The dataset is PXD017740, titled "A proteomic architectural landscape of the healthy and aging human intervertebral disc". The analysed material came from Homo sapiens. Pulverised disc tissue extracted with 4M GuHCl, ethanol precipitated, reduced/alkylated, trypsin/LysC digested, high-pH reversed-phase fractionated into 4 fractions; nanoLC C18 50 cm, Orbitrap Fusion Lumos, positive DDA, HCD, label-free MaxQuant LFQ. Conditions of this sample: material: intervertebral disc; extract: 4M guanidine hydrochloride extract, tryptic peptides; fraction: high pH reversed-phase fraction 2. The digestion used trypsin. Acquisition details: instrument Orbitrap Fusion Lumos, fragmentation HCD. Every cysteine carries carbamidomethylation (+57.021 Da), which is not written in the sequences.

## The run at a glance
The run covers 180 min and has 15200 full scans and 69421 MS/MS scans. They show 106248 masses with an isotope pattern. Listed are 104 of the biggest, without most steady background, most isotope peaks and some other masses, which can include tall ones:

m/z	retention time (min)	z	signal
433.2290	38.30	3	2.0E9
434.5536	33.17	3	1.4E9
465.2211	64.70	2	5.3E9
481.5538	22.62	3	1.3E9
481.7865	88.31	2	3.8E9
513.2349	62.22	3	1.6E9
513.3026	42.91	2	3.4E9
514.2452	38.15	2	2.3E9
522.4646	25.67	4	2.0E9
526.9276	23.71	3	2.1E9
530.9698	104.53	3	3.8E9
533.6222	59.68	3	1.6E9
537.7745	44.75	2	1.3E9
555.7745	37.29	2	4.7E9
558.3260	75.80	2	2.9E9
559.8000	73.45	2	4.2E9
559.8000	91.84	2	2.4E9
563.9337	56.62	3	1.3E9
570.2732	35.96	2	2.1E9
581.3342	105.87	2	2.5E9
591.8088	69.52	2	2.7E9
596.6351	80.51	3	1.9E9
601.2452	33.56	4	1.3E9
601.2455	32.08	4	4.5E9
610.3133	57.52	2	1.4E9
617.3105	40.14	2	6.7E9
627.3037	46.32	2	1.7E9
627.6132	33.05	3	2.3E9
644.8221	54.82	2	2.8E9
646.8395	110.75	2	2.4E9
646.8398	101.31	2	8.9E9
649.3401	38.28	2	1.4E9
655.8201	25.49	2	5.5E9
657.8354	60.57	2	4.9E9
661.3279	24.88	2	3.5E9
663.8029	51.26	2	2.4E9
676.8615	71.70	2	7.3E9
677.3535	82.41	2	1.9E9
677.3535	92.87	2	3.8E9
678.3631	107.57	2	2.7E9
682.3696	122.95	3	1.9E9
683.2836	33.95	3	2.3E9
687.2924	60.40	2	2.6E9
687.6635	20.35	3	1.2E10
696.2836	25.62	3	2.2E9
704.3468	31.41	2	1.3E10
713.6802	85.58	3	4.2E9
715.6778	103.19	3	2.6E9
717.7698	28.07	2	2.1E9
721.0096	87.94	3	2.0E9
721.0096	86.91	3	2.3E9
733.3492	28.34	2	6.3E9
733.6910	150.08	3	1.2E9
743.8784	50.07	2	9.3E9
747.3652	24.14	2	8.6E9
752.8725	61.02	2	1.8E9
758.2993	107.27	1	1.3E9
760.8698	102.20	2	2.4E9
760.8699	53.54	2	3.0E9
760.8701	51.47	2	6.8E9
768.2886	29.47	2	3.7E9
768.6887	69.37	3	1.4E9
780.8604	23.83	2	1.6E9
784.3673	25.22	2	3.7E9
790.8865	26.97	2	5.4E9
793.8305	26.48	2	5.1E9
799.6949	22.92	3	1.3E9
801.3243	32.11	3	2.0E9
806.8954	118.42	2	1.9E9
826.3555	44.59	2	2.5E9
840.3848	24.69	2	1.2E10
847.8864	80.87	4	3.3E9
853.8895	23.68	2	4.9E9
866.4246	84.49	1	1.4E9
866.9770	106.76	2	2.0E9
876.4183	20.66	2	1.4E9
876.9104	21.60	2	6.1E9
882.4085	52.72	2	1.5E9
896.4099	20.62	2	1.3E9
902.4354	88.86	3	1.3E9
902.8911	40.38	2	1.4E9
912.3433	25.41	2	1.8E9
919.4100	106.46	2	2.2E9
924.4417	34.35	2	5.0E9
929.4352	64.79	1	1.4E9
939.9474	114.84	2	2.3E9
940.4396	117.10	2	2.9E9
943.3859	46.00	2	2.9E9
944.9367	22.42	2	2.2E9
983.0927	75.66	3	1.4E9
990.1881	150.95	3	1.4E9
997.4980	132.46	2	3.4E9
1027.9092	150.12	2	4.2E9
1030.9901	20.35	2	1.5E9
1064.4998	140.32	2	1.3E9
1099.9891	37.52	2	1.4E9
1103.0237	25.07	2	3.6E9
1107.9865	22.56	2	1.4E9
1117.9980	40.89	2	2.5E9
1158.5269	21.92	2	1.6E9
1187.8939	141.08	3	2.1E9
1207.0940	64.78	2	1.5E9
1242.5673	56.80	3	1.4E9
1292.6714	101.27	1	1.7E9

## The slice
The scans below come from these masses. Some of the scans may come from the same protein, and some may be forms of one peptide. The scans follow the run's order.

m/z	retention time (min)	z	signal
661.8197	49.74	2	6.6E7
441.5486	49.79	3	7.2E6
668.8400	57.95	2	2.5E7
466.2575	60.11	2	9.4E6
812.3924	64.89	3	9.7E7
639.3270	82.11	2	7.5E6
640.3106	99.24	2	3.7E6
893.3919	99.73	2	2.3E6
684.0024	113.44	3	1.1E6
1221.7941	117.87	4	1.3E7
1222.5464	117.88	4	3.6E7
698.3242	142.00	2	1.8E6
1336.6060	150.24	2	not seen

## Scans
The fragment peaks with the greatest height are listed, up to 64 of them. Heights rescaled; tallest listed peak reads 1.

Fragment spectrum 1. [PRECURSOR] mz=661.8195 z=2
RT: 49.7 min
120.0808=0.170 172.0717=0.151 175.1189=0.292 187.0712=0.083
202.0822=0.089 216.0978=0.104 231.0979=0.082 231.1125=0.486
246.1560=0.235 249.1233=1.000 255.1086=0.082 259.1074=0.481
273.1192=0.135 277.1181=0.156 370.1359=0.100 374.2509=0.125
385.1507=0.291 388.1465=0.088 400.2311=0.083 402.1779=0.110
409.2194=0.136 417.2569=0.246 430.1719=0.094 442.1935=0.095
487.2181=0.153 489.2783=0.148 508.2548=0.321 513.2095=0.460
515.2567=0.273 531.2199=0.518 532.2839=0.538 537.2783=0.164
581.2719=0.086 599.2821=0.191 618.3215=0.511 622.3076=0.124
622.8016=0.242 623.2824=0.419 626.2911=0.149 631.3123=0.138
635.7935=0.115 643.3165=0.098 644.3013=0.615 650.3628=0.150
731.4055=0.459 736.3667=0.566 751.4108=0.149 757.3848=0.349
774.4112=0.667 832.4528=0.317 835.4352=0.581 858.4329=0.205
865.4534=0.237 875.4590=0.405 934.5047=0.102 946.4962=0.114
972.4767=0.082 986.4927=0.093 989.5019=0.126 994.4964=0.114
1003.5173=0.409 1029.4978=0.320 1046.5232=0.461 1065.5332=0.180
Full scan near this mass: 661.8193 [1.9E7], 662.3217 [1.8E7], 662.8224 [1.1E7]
Top candidate: EFGNTLEDK[+43.0058]AR [90%]
Marked peaks: y1 +R 175.12; y2 +A 246.16; y3 +K[+43.0058] 417.26; y4 +D 532.28; y6 +LE 774.41; y7 +T 875.46; y8 +N 989.50; y9 +G 1046.52; b2 +EF 277.12; y3-NH3 400.23; y4-NH3 515.26; y5-H2O 643.32; y6-NH3 757.38; y7-NH3 858.43; y8-NH3 972.48; y9-NH3 1029.50; b2-H2O 259.11; b4-H2O 430.17; b5-H2O 531.22; b6-H2O 644.30; a2 249.12; internal GN 172.07; internal NT 216.10; internal GNT-H2O 255.11; internal GNT 273.12; internal EDK[+43.0058]A 487.22; immonium F 120.08

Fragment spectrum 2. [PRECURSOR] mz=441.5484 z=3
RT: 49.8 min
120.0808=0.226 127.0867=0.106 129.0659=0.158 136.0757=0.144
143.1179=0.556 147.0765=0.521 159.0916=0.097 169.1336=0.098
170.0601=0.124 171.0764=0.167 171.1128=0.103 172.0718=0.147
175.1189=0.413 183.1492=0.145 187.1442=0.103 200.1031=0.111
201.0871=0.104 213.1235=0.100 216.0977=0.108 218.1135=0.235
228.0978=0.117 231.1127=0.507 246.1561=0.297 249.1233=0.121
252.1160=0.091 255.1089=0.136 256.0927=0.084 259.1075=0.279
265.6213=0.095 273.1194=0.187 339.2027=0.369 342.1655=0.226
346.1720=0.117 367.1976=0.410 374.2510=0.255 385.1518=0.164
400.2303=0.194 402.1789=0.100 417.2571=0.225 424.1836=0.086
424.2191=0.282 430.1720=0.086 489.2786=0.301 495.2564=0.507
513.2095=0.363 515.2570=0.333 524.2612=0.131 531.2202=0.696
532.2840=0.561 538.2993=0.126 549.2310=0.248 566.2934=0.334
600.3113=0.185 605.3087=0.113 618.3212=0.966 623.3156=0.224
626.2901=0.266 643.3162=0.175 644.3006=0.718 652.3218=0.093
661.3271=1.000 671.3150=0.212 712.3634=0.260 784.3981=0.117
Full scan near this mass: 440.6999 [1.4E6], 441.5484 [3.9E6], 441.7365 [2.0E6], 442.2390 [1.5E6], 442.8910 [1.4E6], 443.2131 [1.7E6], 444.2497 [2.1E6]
The same neutral mass as scan 1, at another charge and at about the same time. Shared peaks include scan 1's y1, y2, y3 and y4.
Top candidate: EFGNTLEDK[+43.0058]AR [90%]
Marked peaks: y1 +R 175.12; y2 +A 246.16; y3 +K[+43.0058] 417.26; y4 +D 532.28; y5 +E 661.33; y8++ +NTL 495.26; b5 549.23; y3-NH3 400.23; y4-NH3 515.26; y5-H2O 643.32; b2-H2O 259.11; b4-H2O 430.17; b5-H2O 531.22; b6-H2O 644.30; a2 249.12; internal GNT-H2O 255.11; internal GNT 273.12; immonium F 120.08

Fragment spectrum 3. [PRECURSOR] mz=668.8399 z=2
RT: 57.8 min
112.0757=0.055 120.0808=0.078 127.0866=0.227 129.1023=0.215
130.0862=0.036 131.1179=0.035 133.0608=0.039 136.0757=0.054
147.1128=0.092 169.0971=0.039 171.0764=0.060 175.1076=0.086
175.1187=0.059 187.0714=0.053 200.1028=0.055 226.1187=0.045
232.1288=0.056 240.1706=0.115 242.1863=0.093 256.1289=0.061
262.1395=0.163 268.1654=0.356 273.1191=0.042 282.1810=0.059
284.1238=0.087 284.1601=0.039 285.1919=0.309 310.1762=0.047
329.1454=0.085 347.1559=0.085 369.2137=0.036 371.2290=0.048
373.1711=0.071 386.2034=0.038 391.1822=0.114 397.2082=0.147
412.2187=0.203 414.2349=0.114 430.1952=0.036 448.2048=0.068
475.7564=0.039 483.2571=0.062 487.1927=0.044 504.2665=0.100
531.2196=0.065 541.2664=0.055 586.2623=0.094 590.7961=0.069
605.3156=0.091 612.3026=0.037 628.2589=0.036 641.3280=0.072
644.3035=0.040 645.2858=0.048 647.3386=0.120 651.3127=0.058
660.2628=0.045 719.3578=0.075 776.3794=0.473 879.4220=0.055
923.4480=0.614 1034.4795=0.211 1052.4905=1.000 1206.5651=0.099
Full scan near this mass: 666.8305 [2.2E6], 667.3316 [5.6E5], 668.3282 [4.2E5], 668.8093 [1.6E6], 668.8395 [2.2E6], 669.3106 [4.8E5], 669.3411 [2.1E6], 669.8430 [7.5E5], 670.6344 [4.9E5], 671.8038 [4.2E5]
Top candidate: LK[+43.0058]EFGNTLEDK [90%]
Marked peaks: y1 +K 147.11; y2 +D 262.14; y3 +E 391.18; y4 +L 504.27; y5 +T 605.32; y6 +N 719.36; y7 +G 776.38; y8 +F 923.45; y9 +E 1052.49; y10++ +K[+43.0058] 612.30; b2 +LK[+43.0058] 285.19; b3 +E 414.23; y1-H2O 129.10; y1-NH3 130.09; y3-H2O 373.17; y9-H2O 1034.48; y10-NH3 1206.57; b2-NH3 268.17; b3-NH3 397.21; internal GNT 273.12; internal GNTL 386.20; immonium F 120.08

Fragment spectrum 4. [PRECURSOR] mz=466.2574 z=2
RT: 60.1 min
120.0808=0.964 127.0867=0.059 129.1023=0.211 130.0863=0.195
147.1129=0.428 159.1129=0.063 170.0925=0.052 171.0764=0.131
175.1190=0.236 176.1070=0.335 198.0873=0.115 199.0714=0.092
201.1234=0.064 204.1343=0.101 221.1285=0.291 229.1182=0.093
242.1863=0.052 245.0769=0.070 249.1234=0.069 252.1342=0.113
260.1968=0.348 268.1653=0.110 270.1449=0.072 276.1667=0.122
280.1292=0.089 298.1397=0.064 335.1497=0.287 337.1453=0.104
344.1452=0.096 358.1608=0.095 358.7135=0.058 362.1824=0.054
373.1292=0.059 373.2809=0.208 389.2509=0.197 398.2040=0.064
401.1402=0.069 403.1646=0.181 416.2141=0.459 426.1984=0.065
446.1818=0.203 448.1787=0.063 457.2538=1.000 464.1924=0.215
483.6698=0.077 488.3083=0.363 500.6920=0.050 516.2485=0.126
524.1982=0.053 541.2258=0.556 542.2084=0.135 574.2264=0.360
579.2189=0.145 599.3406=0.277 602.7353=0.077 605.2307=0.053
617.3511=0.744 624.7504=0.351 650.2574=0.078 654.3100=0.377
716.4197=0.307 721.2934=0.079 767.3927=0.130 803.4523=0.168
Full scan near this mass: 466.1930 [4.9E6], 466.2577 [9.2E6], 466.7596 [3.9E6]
Top candidate: QSVEDILK [99%]
Marked peaks: y1 +K 147.11; y2 +L 260.20; y3 +I 373.28; y4 +D 488.31; y5 +E 617.35; y6 +V 716.42; y6++ 358.71; y7 +S 803.45; y1-H2O 129.10; y1-NH3 130.09; y2-H2O 242.19; y5-H2O 599.34; b2-H2O 198.09; b2-NH3 199.07; b3-NH3 298.14; b4-H2O 426.20; b5-H2O 541.23; b5-NH3 542.21; b6-H2O 654.31; b7-H2O 767.39; prec-H2O++ 457.25; internal VE-CO 201.12; internal VE 229.12; internal ED 245.08; internal VED 344.15; internal EDI 358.16

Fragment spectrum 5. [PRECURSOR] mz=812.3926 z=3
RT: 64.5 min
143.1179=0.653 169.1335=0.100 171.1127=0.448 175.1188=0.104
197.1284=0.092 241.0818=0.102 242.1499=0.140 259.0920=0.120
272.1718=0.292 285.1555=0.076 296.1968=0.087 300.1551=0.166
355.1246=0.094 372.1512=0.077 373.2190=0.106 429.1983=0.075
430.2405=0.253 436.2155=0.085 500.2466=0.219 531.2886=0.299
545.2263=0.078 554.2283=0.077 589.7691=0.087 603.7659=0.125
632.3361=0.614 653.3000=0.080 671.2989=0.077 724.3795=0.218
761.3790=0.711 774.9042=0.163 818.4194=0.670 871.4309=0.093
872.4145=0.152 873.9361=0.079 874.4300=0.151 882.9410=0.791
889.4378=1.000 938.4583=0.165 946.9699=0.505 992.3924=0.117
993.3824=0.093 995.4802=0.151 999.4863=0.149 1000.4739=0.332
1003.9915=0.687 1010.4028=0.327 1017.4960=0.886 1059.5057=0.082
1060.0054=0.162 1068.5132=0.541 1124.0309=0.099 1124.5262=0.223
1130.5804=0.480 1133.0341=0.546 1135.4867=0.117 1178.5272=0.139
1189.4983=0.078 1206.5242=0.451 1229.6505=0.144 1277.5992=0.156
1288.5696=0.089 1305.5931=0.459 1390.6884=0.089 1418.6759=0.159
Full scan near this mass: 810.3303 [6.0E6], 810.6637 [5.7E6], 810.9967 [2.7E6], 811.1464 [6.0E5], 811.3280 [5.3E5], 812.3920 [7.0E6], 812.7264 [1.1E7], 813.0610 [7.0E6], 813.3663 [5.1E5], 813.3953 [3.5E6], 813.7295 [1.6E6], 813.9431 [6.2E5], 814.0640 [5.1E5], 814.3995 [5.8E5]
Top candidate: DLEALM[+15.9949]FDRSFVGKQ[+0.9840]FSANDK [20%]; alternatively DLEALM[+15.9949]FDRSFVGKQFSAN[+0.9840]DK [10%]; alternatively NLPNGDFRYTTTM[+15.9949]GVNTYKAR [5%]
Marked peaks, taking the likeliest candidate: y8 938.46; y9 +G 995.48; y15++ 873.94; y17++ +LM[+15.9949] 1003.99; b4 429.20; y15++ M+1 874.43

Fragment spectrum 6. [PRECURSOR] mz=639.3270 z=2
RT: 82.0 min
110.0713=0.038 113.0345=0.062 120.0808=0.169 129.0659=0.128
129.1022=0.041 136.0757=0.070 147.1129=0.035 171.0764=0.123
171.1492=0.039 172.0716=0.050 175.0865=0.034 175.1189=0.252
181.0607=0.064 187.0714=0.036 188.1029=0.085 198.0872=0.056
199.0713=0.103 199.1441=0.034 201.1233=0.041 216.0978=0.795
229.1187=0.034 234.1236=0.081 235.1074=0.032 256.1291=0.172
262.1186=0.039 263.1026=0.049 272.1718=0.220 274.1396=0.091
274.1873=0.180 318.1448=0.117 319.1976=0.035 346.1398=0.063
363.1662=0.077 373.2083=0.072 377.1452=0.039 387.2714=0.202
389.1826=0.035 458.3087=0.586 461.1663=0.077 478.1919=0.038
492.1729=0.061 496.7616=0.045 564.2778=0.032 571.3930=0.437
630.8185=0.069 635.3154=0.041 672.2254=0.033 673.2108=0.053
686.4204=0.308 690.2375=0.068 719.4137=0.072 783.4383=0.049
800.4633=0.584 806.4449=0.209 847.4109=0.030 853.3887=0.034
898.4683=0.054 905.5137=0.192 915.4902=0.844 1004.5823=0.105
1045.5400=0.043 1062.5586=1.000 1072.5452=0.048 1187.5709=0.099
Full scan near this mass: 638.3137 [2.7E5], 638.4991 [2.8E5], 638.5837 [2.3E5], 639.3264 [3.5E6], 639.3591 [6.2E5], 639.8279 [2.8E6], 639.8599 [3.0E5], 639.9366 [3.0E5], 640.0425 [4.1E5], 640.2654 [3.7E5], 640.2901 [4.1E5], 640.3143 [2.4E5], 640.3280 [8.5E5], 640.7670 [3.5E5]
Top candidate: TNFDNDIALVR [99%]
Marked peaks: y1 +R 175.12; y2 +V 274.19; y3 +L 387.27; y4 +A 458.31; y5 +I 571.39; y6 +D 686.42; y7 +N 800.46; y8 +D 915.49; y9 +F 1062.56; b2 +TN 216.10; b3 +F 363.17; b4 +D 478.19; y7-NH3 783.44; y8-NH3 898.47; y9-NH3 1045.54; b2-H2O 198.09; b2-NH3 199.07; b3-NH3 346.14; b4-NH3 461.17; b6-NH3 690.24; a2 188.10; prec-NH3++ 630.82; internal DI-CO 201.12; internal DI 229.12; internal NF-CO 234.12; internal FD-CO 235.11; internal NF 262.12; internal FD 263.10; internal NFD 377.15; internal FDND 492.17; immonium F 120.08

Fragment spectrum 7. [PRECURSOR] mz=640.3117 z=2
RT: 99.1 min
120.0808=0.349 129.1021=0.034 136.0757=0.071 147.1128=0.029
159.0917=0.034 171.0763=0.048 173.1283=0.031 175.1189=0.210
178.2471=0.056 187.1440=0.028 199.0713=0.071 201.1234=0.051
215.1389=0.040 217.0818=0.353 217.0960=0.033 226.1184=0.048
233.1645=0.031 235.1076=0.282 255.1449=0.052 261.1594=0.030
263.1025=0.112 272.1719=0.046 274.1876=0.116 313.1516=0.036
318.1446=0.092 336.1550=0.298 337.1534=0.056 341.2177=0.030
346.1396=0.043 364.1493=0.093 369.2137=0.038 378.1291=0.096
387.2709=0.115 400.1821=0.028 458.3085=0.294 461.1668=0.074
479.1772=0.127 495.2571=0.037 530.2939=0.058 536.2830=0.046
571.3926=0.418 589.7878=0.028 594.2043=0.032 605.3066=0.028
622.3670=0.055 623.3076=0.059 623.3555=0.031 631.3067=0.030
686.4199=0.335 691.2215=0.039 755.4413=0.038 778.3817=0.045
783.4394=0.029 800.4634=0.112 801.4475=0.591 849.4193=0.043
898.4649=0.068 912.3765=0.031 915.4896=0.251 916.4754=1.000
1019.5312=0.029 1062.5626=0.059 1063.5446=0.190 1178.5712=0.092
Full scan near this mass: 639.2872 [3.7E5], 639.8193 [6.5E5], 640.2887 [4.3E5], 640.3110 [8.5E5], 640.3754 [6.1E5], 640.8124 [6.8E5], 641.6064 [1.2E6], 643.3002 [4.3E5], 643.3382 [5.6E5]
Relative to scan 6, the neutral mass is about 1.97 Da heavier. Shared peaks include that scan's y1, y2, y3, y4, y5 and y6.
Top candidate: TN[+0.9840]FDN[+0.9840]DIALVR [99%]
Marked peaks: y1 +R 175.12; y2 +V 274.19; y3 +L 387.27; y4 +A 458.31; y5 +I 571.39; y6 +D 686.42; y7 +N[+0.9840] 801.45; y8 +D 916.48; y9 +F 1063.54; y10 +N[+0.9840] 1178.57; y10++ 589.79; b2 +TN[+0.9840] 217.08; b3 +F 364.15; b4 +D 479.18; b5 +N[+0.9840] 594.20; y7-H2O 783.44; y8-H2O 898.46; b2-H2O 199.07; b3-H2O 346.14; b4-H2O 461.17; b6-H2O 691.22; a3 336.16; prec-H2O++ 631.31; internal N[+0.9840]F-CO 235.11; internal N[+0.9840]F 263.10; internal N[+0.9840]FD 378.13; immonium F 120.08

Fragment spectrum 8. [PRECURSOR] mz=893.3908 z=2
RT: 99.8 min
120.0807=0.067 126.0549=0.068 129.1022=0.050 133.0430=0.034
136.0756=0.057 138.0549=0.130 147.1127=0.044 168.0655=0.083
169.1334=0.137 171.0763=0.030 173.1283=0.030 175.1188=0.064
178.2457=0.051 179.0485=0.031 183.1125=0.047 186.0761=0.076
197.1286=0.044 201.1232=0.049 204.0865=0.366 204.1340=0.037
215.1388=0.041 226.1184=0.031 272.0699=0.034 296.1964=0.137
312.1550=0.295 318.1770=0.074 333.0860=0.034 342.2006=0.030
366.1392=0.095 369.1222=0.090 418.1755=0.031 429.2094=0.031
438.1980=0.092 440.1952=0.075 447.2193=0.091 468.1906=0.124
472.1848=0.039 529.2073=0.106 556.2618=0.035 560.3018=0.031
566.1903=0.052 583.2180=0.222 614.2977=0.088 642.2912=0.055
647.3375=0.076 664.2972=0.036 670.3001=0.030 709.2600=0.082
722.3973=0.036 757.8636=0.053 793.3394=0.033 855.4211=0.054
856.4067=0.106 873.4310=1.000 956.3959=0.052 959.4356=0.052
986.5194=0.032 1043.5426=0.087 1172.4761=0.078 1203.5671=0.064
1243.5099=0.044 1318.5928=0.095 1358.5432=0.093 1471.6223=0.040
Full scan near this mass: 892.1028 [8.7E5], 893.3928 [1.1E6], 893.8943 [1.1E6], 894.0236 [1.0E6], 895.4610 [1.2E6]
Top candidate: CQ[-17.0265]PVDCGIPESIENGK [90%]
Marked peaks: y1 +K 147.11; y2 +G 204.13; y3 +N 318.18; y4 +E 447.22; y5 +I 560.30; y6 +S 647.34; y8 +PE 873.43; y9 +I 986.52; y10 +G 1043.54; y11 +C 1203.57; y12 +D 1318.59; y14++ +PV 757.86; b2 +CQ[-17.0265] 272.07; b3 +P 369.12; b4 +V 468.19; b5 +D 583.22; y1-H2O 129.10; y4-H2O 429.21; y8-H2O 855.42; y8-NH3 856.41; b5-NH3 566.19; a1 133.04; a4 440.20; internal PV-CO 169.13; internal SI-CO 173.13; internal SI-H2O 183.11; internal PV 197.13; internal SI 201.12; internal PVD 312.16; internal DCG 333.09; internal PVDC 472.18; internal PVDCG 529.21; internal PESIE 556.26; internal PVDCGI 642.29; internal PESIEN 670.30

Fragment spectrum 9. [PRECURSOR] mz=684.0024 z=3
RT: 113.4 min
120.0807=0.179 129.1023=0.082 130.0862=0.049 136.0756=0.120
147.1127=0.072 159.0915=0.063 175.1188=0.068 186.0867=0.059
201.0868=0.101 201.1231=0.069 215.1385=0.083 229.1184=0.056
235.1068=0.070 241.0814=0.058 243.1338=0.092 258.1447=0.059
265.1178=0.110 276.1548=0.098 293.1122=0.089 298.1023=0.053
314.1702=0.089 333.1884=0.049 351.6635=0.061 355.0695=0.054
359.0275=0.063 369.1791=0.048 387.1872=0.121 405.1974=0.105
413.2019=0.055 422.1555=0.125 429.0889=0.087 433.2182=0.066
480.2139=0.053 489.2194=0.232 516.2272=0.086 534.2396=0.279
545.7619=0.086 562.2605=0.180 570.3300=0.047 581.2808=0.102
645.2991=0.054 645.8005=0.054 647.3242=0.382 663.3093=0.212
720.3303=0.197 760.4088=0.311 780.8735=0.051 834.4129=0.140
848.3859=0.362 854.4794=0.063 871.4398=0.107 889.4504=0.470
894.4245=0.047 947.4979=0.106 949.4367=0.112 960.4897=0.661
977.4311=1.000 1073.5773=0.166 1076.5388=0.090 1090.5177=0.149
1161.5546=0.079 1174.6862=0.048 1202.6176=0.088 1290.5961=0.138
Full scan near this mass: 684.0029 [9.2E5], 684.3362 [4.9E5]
Top candidate: RFEETGQELAELLEEEK [99%]
Marked peaks: y1 +K 147.11; y2 +E 276.15; y3 +E 405.20; y4 +E 534.24; y5 +L 647.32; y6 +L 760.41; y7 +E 889.45; y8 +A 960.49; y9 +L 1073.58; y10 +E 1202.62; b3 +RFE 433.22; b4 +E 562.26; b5 +T 663.31; b6 +G 720.33; b7 +Q 848.39; b8 +E 977.43; b8++ 489.22; b9 +L 1090.52; b9++ 545.76; b10 +A 1161.55; b10++ 581.28; b11 +E 1290.60; b11++ 645.80; y1-H2O 129.10; y1-NH3 130.09; y2-H2O 258.14; y3-H2O 387.19; y4-H2O 516.23; y7-H2O 871.44; b5-H2O 645.30; b6-H2O++ 351.66; b8-H2O++ 480.21; a8 949.44; internal GQ 186.09; internal AE 201.09; internal EL-CO 215.14; internal EL 243.13; internal ELA 314.17; immonium F 120.08

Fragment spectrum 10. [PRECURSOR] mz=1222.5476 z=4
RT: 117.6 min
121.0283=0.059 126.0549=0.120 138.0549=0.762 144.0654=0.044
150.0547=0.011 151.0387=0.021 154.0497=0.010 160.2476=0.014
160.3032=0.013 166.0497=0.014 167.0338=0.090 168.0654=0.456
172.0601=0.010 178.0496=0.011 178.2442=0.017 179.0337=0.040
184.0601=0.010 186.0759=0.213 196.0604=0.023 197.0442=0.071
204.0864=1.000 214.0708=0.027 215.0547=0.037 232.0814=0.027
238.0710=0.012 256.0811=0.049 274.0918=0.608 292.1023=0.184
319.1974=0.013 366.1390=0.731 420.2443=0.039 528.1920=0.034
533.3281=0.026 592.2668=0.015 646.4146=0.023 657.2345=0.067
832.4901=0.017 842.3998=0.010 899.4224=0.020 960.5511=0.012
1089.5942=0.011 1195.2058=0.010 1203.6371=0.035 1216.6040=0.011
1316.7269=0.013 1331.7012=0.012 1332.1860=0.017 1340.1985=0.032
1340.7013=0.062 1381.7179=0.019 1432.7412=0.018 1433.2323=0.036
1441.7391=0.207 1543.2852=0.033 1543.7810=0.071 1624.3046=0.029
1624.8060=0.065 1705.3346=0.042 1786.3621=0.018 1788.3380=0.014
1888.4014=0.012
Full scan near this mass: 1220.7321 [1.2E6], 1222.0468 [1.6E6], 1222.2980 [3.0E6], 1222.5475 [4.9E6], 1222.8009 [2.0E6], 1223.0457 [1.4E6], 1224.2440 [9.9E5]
Top candidate: MVSHHNLTTGATLINEQWLLTTAK, glycosylated (about 2206 Da of glycan, composition uncertain), taking the precursor as the M+2 isotope peak [90%]
Marked peaks: y3 +TAK 319.20; y4 +T 420.24; y5 +L 533.33; y6 +L 646.41; y7 +W 832.49; y8 +Q 960.55; y9 +E 1089.59; y10 +N 1203.64; y11 +I 1316.73; b5 592.27; oxonium HexNAc fragment 138.05; oxonium HexNAc fragment 144.07; oxonium HexNAc-2H2O 168.07; oxonium HexNAc-H2O 186.08; oxonium HexNAc 204.09; oxonium NeuAc-H2O 274.09; oxonium NeuAc 292.10; oxonium HexHexNAc 366.14; oxonium Hex2HexNAc 528.19; oxonium HexHexNAcNeuAc 657.23; Y0++ 1340.20; Y1++ 1441.74; Y2++ 1543.29; Y3++ 1624.30; Y4++ 1705.33; Y5++ 1786.36; Y0++ M+1 1340.70; Y2++ M+1 1543.78; Y3++ M+1 1624.81

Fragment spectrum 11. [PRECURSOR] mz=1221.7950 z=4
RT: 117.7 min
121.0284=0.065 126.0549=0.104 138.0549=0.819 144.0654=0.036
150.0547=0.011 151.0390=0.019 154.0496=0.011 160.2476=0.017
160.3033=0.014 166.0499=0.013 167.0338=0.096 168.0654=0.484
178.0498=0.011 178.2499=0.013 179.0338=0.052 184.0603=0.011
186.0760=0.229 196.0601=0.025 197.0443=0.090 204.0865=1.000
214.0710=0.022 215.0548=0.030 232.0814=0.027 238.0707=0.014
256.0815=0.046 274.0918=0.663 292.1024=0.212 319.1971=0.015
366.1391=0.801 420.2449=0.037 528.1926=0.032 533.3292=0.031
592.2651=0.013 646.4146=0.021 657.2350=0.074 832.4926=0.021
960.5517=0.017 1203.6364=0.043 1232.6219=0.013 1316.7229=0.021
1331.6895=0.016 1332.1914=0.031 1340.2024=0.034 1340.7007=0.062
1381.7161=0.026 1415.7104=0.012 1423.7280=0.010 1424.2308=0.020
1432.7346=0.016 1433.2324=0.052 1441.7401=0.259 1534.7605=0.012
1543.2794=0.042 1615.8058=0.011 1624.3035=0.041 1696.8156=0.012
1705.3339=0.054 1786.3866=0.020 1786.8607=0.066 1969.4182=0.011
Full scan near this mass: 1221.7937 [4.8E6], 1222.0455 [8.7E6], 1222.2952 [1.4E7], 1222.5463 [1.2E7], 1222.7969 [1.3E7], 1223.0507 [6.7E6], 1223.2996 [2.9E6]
Top candidate: MVSHHN[+2204.7724]LTTGATLINEQWLLTTAK [90%]
Marked peaks: y3 +TAK 319.20; y4 +T 420.24; y5 +L 533.33; y6 +L 646.41; y7 +W 832.49; y8 +Q 960.55; y10 +NE 1203.64; y11 +I 1316.72; b5 592.27; oxonium HexNAc fragment 138.05; oxonium HexNAc fragment 144.07; oxonium HexNAc-2H2O 168.07; oxonium HexNAc-H2O 186.08; oxonium HexNAc 204.09; oxonium NeuAc-H2O 274.09; oxonium NeuAc 292.10; oxonium HexHexNAc 366.14; oxonium Hex2HexNAc 528.19; oxonium HexHexNAcNeuAc 657.24; Y0++ 1340.20; Y1++ 1441.74; Y2++ 1543.28; Y3++ 1624.30; Y4++ 1705.33; Y0++ M+1 1340.70

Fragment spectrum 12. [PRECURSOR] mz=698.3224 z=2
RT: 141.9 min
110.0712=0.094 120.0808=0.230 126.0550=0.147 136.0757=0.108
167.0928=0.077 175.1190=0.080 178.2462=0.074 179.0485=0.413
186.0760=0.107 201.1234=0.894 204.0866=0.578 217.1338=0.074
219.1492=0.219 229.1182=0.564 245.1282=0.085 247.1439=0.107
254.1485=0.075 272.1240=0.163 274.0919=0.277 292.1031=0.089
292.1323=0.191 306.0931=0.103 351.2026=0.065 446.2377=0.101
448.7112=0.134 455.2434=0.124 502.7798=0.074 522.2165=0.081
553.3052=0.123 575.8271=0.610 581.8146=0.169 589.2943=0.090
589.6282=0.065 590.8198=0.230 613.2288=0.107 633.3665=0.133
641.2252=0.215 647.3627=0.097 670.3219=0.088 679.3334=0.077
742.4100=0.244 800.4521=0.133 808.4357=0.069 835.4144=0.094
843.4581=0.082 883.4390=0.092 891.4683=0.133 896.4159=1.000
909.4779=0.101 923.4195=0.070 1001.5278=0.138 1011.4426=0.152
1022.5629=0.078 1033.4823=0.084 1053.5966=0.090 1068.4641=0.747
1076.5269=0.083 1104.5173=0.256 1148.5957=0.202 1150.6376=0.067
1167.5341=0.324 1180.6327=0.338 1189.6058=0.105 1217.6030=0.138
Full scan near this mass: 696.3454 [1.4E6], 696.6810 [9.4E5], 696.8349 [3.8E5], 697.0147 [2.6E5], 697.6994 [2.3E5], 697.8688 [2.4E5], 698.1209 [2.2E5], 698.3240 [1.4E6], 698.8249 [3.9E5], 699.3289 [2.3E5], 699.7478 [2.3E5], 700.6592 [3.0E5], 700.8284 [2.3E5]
Top candidate: DIVGDPETALALC with a sodium ion in place of a proton (+21.982 Da) (unlocalised) [90%]
Marked peaks: y1 +C 179.05; y2 +L 292.13; y8 896.42; y9 +D 1011.44; y10 +G 1068.46; y11 +V 1167.53; b2 +DI 229.12; b10 1033.48; b11 +A 1104.52; b12 +L 1217.60; a2 201.12; a11 1076.53; a12 1189.61; internal VGD 272.12

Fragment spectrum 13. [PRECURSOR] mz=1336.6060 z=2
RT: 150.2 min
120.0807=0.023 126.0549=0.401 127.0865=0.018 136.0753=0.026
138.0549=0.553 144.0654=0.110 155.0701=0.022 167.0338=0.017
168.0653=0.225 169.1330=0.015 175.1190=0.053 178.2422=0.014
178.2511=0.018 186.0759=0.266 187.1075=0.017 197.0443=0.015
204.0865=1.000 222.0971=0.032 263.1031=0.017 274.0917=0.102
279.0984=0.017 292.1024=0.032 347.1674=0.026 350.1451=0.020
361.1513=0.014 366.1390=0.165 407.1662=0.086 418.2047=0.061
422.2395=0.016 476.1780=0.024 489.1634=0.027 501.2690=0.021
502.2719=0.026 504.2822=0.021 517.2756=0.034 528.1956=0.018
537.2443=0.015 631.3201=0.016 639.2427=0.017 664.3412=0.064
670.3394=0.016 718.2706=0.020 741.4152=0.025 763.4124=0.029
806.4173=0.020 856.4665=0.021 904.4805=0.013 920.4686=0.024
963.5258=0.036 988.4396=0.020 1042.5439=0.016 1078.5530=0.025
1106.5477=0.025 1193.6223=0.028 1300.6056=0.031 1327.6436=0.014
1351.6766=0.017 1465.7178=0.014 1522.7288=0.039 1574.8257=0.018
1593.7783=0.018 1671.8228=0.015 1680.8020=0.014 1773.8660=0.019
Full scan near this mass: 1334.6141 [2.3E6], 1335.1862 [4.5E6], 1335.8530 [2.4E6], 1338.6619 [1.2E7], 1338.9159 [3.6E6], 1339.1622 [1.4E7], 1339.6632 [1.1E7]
Top candidate: EDFDVEAADSAGNCLDSLVFVAGDR [90%]
Marked peaks: y1 +R 175.12; y3 +GD 347.17; y4 +A 418.20; y5 +V 517.28; y6 +F 664.34; y7 +V 763.41; y9 +SL 963.53; y10 +D 1078.55; y12 +CL 1351.68; y13 +N 1465.72; y14 +G 1522.73; y15 +A 1593.78; y16 +S 1680.80; b4-H2O 489.16; immonium F 120.08

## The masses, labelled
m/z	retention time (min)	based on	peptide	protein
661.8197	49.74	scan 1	EFGNTLEDK[+43.0058]AR	APOC1
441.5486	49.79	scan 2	EFGNTLEDK[+43.0058]AR	APOC1
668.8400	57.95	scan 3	LK[+43.0058]EFGNTLEDK	APOC1
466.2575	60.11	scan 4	QSVEDILK	PGM1
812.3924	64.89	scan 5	DLEALM[+15.9949]FDRSFVGKQ[+0.9840]FSANDK (only a guess)	PGM1, if the peptide is right
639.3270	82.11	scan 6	TNFDNDIALVR	C1S
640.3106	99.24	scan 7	TN[+0.9840]FDN[+0.9840]DIALVR	C1S
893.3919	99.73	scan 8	CQ[-17.0265]PVDCGIPESIENGK	C1S
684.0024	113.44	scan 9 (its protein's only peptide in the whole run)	RFEETGQELAELLEEEK	ARL3 (rests on one peptide)
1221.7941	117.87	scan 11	MVSHHN[+2204.7724]LTTGATLINEQWLLTTAK	HP (or a close relative)
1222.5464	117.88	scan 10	MVSHHNLTTGATLINEQWLLTTAK with an N-glycan of about 2206 Da, composition not settled, taking the precursor as the M+2 isotope peak	HP (or a close relative)
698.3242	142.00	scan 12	DIVGDPETALALC, carrying a sodium ion in place of a proton (+21.982 Da) at an undetermined site	COL6A2
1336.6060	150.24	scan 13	EDFDVEAADSAGNCLDSLVFVAGDR	C1S

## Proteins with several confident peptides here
- Scans 1, 2 and 3: 2 peptides of Apolipoprotein C-I (APOC1, P02654). These scans cover residues 37-49 of its 83 residues.
- Scans 6, 7, 8 and 13: 3 peptides of Complement C1s subcomponent (C1S, P09871). These scans cover residues 221-245, 354-369 and 524-534 of its 688 residues.